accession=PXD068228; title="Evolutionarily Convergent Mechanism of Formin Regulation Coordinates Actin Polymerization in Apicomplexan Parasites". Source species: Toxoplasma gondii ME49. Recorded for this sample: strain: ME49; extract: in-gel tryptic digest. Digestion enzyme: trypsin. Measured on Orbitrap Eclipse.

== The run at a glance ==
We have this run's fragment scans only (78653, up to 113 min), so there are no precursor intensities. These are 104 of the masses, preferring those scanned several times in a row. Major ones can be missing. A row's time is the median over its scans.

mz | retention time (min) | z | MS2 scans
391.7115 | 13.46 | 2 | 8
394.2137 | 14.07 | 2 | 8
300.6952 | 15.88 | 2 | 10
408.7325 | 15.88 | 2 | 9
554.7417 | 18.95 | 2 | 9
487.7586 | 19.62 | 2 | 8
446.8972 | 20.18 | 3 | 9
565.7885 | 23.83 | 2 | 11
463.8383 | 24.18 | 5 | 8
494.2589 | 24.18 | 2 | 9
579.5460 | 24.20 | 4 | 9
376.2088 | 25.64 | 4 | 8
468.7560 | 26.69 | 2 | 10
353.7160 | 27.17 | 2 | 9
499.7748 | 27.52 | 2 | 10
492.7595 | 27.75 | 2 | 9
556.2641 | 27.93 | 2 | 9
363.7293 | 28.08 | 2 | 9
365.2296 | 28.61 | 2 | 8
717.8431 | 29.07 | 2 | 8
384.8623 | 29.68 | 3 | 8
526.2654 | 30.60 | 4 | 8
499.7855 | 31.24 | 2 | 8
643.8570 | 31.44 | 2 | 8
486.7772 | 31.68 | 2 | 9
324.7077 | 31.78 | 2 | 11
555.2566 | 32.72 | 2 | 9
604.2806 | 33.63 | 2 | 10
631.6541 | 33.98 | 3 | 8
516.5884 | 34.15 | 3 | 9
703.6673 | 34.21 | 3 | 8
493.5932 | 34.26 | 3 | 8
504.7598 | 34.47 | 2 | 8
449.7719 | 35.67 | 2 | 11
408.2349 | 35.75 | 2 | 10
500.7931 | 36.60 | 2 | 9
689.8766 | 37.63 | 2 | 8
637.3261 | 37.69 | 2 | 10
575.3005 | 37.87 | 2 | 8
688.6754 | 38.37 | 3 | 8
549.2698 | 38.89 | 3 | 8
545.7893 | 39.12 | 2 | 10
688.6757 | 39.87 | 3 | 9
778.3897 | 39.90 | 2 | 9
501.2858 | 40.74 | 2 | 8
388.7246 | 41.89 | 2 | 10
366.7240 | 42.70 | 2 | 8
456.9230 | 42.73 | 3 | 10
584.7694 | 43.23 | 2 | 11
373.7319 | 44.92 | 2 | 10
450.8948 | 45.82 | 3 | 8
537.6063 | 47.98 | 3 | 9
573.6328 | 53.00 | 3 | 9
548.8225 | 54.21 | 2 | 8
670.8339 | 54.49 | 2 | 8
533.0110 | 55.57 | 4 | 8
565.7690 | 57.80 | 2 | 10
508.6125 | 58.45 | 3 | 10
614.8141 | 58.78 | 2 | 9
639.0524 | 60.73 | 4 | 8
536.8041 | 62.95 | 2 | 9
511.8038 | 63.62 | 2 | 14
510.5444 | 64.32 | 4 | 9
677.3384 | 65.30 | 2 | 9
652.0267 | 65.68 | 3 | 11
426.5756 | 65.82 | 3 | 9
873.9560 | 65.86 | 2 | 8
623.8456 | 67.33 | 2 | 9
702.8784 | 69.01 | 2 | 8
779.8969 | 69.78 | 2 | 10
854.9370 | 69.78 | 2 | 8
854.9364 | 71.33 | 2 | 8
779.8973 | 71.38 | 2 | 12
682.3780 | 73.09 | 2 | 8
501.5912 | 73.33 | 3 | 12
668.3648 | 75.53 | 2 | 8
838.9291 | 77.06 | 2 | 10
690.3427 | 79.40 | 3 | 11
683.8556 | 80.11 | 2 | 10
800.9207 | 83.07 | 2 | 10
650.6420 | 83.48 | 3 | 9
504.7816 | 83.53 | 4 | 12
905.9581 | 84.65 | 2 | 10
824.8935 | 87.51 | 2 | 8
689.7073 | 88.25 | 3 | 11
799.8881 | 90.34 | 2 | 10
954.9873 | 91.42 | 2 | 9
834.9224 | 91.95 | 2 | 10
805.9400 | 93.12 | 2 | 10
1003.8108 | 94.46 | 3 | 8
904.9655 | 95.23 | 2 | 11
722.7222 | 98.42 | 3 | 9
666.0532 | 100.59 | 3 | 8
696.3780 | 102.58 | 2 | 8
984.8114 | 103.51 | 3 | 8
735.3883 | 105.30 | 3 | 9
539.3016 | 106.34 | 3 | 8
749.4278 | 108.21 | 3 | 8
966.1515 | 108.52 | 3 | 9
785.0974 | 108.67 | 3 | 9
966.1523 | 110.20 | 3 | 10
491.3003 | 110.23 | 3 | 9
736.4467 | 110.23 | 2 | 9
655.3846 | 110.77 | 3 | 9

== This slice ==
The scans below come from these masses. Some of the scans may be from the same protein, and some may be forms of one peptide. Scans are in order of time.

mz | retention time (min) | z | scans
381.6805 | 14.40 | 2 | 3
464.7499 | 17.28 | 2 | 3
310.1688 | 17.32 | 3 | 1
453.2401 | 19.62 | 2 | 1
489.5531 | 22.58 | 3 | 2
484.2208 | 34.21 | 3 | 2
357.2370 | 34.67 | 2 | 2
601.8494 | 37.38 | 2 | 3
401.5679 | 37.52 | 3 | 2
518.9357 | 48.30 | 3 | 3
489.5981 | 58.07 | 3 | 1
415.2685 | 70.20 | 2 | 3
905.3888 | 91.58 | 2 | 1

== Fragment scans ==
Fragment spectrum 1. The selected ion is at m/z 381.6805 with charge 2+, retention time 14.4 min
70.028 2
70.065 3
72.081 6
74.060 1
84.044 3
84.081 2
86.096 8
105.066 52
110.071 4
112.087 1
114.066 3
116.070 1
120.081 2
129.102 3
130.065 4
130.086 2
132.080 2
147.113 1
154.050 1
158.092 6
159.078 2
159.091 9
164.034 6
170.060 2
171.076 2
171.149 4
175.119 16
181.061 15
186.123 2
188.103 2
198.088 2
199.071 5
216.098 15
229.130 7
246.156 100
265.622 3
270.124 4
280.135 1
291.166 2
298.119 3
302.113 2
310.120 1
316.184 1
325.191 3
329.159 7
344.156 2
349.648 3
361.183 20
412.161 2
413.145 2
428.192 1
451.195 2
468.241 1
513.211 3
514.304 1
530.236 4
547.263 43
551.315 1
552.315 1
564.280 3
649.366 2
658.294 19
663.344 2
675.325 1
Peptide matches:
- C[Carbamidomethyl]GALDAR (25%)
- something else (75%)
Peak identities: 246.156 (y2), 361.183 (y3), 175.119 (y1), 86.096 (imm. L/I), 229.130 (y2-NH3), 158.092 (y1-NH3), 344.156 (y3-NH3), 112.087 (imm. R-NH3)

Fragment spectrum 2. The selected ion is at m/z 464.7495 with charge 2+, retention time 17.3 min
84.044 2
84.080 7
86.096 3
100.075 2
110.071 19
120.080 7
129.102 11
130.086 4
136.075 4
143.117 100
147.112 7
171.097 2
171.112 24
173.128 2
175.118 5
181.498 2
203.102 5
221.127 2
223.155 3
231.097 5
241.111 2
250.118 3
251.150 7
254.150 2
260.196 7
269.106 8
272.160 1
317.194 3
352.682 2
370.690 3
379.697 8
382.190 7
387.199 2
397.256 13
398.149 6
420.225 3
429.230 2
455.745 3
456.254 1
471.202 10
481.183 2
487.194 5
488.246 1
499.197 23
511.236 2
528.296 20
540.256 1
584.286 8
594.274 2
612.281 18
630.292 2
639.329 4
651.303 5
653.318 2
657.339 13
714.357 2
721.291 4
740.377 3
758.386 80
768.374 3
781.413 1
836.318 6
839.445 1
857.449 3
Peptide matches:
- AVTEMHLK (99%)
Peak identities: 143.117 (a2), 758.386 (y6), 171.112 (b2), 499.197 (internal TEMH), 528.296 (y4), 110.071 (imm. H), 397.256 (y3), 657.339 (y5), 129.102 (y1-H2O), 379.697 (y6++), 269.106 (internal MH), 382.190 (internal MHL), 251.150 (internal HL), 260.196 (y2), 84.080 (imm. K-NH3), 147.112 (y1), 398.149 (internal EMH), 231.097 (internal TE), 203.102 (internal TE-CO), 639.329 (y5-H2O), 130.086 (y1-NH3), 420.225 (y7-H2O++), 86.096 (imm. L/I), 223.155 (internal HL-CO), 857.449 (y7), 455.745 (precursor-H2O++), 740.377 (y6-H2O), 370.690 (y6-H2O++), 511.236 (internal EMHL), 241.111 (internal MH-CO), 429.230 (y7++), 254.150 (b3-H2O), 84.044 (imm. E-H2O), 272.160 (b3), 839.445 (y7-H2O)

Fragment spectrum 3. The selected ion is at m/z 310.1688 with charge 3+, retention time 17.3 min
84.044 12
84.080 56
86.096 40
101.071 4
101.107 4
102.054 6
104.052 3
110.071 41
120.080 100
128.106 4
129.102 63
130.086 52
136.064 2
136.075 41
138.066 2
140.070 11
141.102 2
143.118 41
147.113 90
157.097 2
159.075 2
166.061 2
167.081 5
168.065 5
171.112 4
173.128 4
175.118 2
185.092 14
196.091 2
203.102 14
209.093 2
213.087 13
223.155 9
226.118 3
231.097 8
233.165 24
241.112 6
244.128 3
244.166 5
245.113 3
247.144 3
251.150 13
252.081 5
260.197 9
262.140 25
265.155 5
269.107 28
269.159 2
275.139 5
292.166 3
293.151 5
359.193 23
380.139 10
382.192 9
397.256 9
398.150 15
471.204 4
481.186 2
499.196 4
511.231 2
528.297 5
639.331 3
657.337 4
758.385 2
Same neutral mass as scan 2, in a different charge state and at about the same time. Shared peaks include scan 2's b2, y1, y2, y3, y4, y5 and y6.
Peptide matches:
- AVTEMHLK (99%)
Peak identities: 147.113 (y1), 129.102 (y1-H2O), 84.080 (imm. K-NH3), 130.086 (y1-NH3), 143.118 (a2), 110.071 (imm. H), 86.096 (imm. L/I), 398.150 (internal EMH), 84.044 (imm. E-H2O), 380.139 (internal EMH-H2O), 382.192 (internal MHL), 260.197 (y2), 397.256 (y3), 102.054 (imm. E), 244.166 (a3), 528.297 (y4), 171.112 (b2), 101.107 (imm. K), 657.337 (y5), 499.196 (internal TEMH), 104.052 (imm. M), 639.331 (y5-H2O), 758.385 (y6), 511.231 (internal EMHL)

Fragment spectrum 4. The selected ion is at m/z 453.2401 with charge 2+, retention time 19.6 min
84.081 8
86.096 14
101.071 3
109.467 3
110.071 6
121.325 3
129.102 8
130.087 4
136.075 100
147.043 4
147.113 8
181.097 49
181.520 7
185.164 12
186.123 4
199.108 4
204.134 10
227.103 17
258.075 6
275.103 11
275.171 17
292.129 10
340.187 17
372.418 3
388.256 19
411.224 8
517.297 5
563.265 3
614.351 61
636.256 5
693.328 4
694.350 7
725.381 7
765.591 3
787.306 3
Peptide matches:
- YQPELAGK (99%)
Peak identities: 136.075 (imm. Y), 614.351 (y6), 388.256 (y4), 227.103 (internal PE), 340.187 (internal PEL), 275.171 (y3), 86.096 (imm. L/I), 275.103 (b2-NH3), 292.129 (b2), 204.134 (y2), 84.081 (imm. K-NH3), 129.102 (y1-H2O), 411.224 (internal PELA), 147.113 (y1), 725.381 (y7-NH3), 517.297 (y5), 130.087 (y1-NH3), 199.108 (internal PE-CO), 186.123 (y2-H2O), 101.071 (imm. Q)

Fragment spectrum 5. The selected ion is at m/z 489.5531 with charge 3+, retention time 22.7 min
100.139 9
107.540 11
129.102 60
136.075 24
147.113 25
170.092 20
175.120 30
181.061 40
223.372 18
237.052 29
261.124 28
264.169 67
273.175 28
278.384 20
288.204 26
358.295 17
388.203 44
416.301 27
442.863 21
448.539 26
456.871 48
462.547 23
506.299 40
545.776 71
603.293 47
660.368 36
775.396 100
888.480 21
Peptide matches:
- NM[Oxidation]DDSIDDEKLR (99%)
Peak identities: 775.396 (y6), 545.776 (y9++), 264.169 (y4-H2O++), 603.293 (y10++), 388.203 (y6++), 660.368 (y5), 175.120 (y1), 273.175 (y4++), 416.301 (y3), 288.204 (y2), 888.480 (y7)

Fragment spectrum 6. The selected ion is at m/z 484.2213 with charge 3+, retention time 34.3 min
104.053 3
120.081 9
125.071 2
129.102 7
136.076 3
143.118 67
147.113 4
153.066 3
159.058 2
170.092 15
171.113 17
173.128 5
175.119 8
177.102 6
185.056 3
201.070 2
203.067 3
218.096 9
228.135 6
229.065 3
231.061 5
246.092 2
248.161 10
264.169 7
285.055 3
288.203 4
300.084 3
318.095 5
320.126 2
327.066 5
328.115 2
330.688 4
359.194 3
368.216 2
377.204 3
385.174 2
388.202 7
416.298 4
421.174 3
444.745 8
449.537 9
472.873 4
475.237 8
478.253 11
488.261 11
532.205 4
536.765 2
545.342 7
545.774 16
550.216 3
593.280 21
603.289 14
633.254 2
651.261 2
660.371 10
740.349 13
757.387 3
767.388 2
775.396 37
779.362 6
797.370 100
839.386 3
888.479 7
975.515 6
Compared with scan 5, the neutral mass is about 16.00 Da lighter. The peaks in common include scan 5's y2, y3, y5, y6, y6++, y7, y9++ and y10++.
Peptide matches:
- NMDDSIDDEKLR (99%)
Peak identities: 775.396 (y6), 545.774 (y9++), 603.289 (y10++), 488.261 (y8++), 660.371 (y5), 218.096 (a2), 444.745 (y7++), 175.119 (y1), 888.479 (y7), 545.342 (y4), 388.202 (y6++), 264.169 (y4-H2O++), 975.515 (y8), 318.095 (internal DDS), 416.298 (y3), 288.203 (y2), 330.688 (y5++), 104.053 (imm. M), 229.065 (b2-NH3), 757.387 (y6-H2O), 300.084 (internal DDS-H2O), 536.765 (y9-H2O++), 246.092 (b2)
Probably mixed in: GLGFDTETK (2+), giving 147.113 (y1), 171.113 (b2), 228.135 (b3), 248.161 (y2), 377.204 (y3), 478.253 (y4), 593.280 (y5), 740.349 (y6), 797.370 (y7)

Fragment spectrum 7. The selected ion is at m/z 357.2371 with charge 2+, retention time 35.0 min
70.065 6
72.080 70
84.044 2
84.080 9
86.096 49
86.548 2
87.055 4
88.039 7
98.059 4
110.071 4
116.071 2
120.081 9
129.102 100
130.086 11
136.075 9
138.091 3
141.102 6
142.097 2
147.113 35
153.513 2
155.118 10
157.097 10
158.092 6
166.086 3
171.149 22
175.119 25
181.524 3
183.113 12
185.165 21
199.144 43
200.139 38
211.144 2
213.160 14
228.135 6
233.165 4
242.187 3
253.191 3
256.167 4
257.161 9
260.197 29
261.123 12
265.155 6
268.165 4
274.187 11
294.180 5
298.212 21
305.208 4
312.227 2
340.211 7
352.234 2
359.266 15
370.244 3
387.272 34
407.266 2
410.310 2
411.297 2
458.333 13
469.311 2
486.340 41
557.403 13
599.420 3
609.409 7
Peptide matches: no reliable match

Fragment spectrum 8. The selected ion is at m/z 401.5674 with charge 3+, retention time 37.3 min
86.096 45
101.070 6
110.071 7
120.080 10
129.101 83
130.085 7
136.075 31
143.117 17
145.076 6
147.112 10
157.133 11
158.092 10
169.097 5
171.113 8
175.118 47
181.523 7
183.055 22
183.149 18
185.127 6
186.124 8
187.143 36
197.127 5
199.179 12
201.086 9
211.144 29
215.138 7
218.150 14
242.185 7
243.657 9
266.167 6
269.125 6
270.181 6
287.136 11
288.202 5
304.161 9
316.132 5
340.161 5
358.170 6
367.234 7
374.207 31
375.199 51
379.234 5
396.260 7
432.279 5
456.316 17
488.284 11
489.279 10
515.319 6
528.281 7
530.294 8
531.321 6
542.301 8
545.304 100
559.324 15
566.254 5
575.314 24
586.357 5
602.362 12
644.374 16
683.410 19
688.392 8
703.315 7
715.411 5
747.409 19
Peptide matches:
- GKPLYVGLAER (98%)
Peak identities: 545.304 (y5), 375.199 (y3), 175.118 (y1), 86.096 (imm. L/I), 374.207 (internal PLY), 136.075 (imm. Y), 211.144 (internal PL), 183.149 (internal PL-CO), 143.117 (internal GL-CO), 644.374 (y6), 559.324 (b5), 287.136 (y2-NH3), 488.284 (y4), 157.133 (internal LA-CO), 158.092 (y1-NH3), 304.161 (y2), 201.086 (internal AE), 186.124 (b2), 542.301 (b5-NH3), 530.294 (internal PLYVG), 171.113 (internal GL), 396.260 (b4), 528.281 (y5-NH3), 270.181 (internal VGL), 358.170 (y3-NH3), 185.127 (internal LA), 715.411 (b7), 379.234 (b4-NH3), 169.097 (b2-NH3)

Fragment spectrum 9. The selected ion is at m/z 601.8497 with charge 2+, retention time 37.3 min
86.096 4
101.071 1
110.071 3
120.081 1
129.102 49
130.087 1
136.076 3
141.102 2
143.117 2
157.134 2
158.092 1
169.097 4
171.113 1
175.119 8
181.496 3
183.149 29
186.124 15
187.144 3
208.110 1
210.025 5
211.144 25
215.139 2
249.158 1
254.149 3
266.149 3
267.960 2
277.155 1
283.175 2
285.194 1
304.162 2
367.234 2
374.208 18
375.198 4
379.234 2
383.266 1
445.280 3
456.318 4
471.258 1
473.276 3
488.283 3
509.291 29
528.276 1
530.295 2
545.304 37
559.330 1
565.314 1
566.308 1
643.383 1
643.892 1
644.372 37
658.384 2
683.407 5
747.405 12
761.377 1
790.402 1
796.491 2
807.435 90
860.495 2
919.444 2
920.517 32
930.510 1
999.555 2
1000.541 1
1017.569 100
The same neutral mass as scan 8, in a different charge state and at about the same time. The peaks in common include that scan's b2, b5, y1, y2, y3, y4, y5 and y6.
Peptide matches:
- GKPLYVGLAER (99%)
Peak identities: 1017.569 (y9), 807.435 (y7), 644.372 (y6), 545.304 (y5), 920.517 (y8), 183.149 (internal PL-CO), 509.291 (y9++), 211.144 (internal PL), 374.208 (internal PLY), 186.124 (b2), 175.119 (y1), 375.198 (y3), 86.096 (imm. L/I), 169.097 (b2-NH3), 488.283 (y4), 136.076 (imm. Y), 473.276 (internal PLYV), 266.149 (b3-NH3), 379.234 (b4-NH3), 304.162 (y2), 658.384 (b6), 143.117 (internal GL-CO), 283.175 (b3), 999.555 (y9-H2O), 530.295 (internal PLYVG), 528.276 (y5-NH3), 171.113 (internal GL), 1000.541 (y9-NH3), 643.383 (internal PLYVGL), 790.402 (y7-NH3), 249.158 (internal LY-CO), 158.092 (y1-NH3), 277.155 (internal LY), 559.330 (b5), 471.258 (y4-NH3)

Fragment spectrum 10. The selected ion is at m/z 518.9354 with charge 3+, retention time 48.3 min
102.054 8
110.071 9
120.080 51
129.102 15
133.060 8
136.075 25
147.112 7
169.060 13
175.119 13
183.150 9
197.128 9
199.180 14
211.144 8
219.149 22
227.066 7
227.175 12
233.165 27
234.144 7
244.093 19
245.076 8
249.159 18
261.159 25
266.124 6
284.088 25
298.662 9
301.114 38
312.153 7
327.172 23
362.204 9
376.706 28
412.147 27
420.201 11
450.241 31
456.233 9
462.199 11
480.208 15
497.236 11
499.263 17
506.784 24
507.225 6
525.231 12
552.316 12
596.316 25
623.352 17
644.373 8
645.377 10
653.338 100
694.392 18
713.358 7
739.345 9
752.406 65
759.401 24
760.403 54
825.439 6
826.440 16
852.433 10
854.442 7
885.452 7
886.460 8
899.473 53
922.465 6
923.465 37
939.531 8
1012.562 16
Peptide matches:
- EGDQILFVGPHQSK (99%)
Peak identities: 653.338 (y6), 752.406 (y7), 899.473 (y8), 120.080 (imm. F), 301.114 (internal GDQ), 450.241 (y8++), 376.706 (y7++), 412.147 (b4-H2O), 233.165 (internal LF-CO), 596.316 (y5), 284.088 (b3-H2O), 261.159 (internal LF), 506.784 (y9++), 327.172 (y6++), 244.093 (internal DQ), 499.263 (y4), 1012.562 (y9), 129.102 (y1-H2O), 199.180 (internal IL-CO), 169.060 (b2-H2O), 227.175 (internal IL), 525.231 (b5-H2O), 420.201 (internal GPHQ), 362.204 (y3), 110.071 (imm. H), 298.662 (y5++), 102.054 (a1), 147.112 (y1), 234.144 (y2), 266.124 (internal HQ)

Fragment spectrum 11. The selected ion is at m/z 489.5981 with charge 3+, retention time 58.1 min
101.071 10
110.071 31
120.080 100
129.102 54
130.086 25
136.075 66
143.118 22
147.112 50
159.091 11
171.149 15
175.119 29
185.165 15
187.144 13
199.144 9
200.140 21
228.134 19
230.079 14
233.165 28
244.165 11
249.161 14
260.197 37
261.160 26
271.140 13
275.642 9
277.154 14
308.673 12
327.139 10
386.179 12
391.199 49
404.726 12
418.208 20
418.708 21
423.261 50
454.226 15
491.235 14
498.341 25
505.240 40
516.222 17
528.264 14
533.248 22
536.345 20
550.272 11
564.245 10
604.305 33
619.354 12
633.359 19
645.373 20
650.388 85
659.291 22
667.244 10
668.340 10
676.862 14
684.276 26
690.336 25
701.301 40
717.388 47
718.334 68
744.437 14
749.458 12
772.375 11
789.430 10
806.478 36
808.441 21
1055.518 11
Peptide matches:
- NDRFQGVNLYIK (99%)
Peak identities: 120.080 (imm. F), 650.388 (y5), 718.334 (b6), 136.075 (imm. Y), 129.102 (y1-H2O), 147.112 (y1), 423.261 (y3), 391.199 (internal NLY), 701.301 (b6-NH3), 260.197 (y2), 806.478 (y7), 604.305 (b10++), 130.086 (y1-NH3), 690.336 (a6), 533.248 (b4), 200.140 (internal NL-CO), 536.345 (y4), 633.359 (y5-NH3), 228.134 (internal NL), 516.222 (b4-NH3), 249.161 (internal LY-CO), 230.079 (b2), 676.862 (y11++), 277.154 (internal LY), 271.140 (internal GVN), 619.354 (y10++), 386.179 (b3), 749.458 (y6), 101.071 (imm. Q)

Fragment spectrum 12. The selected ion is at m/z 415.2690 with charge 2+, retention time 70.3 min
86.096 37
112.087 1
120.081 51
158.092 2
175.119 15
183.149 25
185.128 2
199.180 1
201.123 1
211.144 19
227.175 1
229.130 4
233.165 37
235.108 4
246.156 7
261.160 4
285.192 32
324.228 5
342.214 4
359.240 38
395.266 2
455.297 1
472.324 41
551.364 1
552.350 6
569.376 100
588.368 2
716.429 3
Peptide matches:
- LFPLIAR (99%)
Peak identities: 569.376 (y5), 120.081 (imm. F), 472.324 (y4), 359.240 (y3), 233.165 (a2), 86.096 (imm. L/I), 285.192 (y5++), 183.149 (internal PL-CO), 211.144 (internal PL), 175.119 (y1), 246.156 (y2), 552.350 (y5-NH3), 324.228 (internal PLI), 261.160 (b2), 229.130 (y2-NH3), 342.214 (y3-NH3), 158.092 (y1-NH3), 395.266 (internal PLIA), 185.128 (internal IA), 112.087 (imm. R-NH3), 199.180 (internal LI-CO), 455.297 (y4-NH3), 227.175 (internal LI)

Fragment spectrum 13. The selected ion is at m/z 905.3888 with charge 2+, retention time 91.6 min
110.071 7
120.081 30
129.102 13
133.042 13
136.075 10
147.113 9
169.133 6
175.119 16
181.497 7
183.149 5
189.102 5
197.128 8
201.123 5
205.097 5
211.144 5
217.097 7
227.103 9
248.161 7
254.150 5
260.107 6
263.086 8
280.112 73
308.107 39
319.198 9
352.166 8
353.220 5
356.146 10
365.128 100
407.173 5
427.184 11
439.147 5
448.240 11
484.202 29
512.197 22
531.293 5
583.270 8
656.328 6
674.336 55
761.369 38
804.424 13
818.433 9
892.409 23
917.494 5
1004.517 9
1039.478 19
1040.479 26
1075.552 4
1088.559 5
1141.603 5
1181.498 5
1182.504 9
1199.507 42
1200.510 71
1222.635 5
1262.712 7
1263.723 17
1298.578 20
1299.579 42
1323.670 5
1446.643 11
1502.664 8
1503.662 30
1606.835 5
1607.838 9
Peptide matches:
- C[Carbamidomethyl]FGFVC[Carbamidomethyl]FMSPEEATK (99%)
Peak identities: 365.128 (b3), 280.112 (a2), 674.336 (y6), 1199.507 (y10), 308.107 (b2), 761.369 (y7), 120.081 (imm. F), 484.202 (a4), 892.409 (y8), 512.197 (b4), 1298.578 (y11), 1039.478 (y9), 133.042 (a1), 129.102 (y1-H2O), 427.184 (internal PEEA), 448.240 (y4), 356.146 (internal PEE), 227.103 (internal PE), 319.198 (y3), 147.113 (y1), 1502.664 (y13), 352.166 (internal FGF), 248.161 (y2), 656.328 (y6-H2O), 260.107 (internal VC[Carbamidomethyl]), 1181.498 (y10-H2O), 439.147 (internal C[Carbamidomethyl]FM), 205.097 (internal FG), 407.173 (internal FVC[Carbamidomethyl])

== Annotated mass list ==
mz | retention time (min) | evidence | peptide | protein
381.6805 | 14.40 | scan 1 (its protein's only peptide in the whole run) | C[Carbamidomethyl]GALDAR (only a guess) | ATP-dependent hsl protease ATP-binding subunit hslU, putative (S8GHP0), if the peptide is right (rests on one peptide)
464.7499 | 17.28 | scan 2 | AVTEMHLK | Polyadenylate-binding protein (S8GEW7)
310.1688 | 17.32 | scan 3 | AVTEMHLK | Polyadenylate-binding protein (S8GEW7)
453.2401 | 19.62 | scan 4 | YQPELAGK | Polyadenylate-binding protein (S8GEW7)
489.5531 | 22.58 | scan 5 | NM[Oxidation]DDSIDDEKLR | Polyadenylate-binding protein (S8GEW7)
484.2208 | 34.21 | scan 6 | NMDDSIDDEKLR | Polyadenylate-binding protein (S8GEW7)
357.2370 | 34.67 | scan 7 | unknown | -
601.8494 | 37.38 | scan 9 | GKPLYVGLAER | Polyadenylate-binding protein (S8GEW7)
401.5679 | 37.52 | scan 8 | GKPLYVGLAER | Polyadenylate-binding protein (S8GEW7)
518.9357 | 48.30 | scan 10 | EGDQILFVGPHQSK | Polyadenylate-binding protein (S8GEW7)
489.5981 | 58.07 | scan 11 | NDRFQGVNLYIK | Polyadenylate-binding protein (S8GEW7)
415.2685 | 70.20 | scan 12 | LFPLIAR | Polyadenylate-binding protein (S8GEW7)
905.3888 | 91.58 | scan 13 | C[Carbamidomethyl]FGFVC[Carbamidomethyl]FMSPEEATK | Polyadenylate-binding protein (S8GEW7)

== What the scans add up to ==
- Scans 2, 3, 4, 5, 6, 8, 9, 10, 11, 12 and 13: 8 peptides of Polyadenylate-binding protein (TGME49_224850, S8GEW7). These scans cover residues 350-363, 382-405, 429-451, 455-465 and 716-730 of its 768 residues.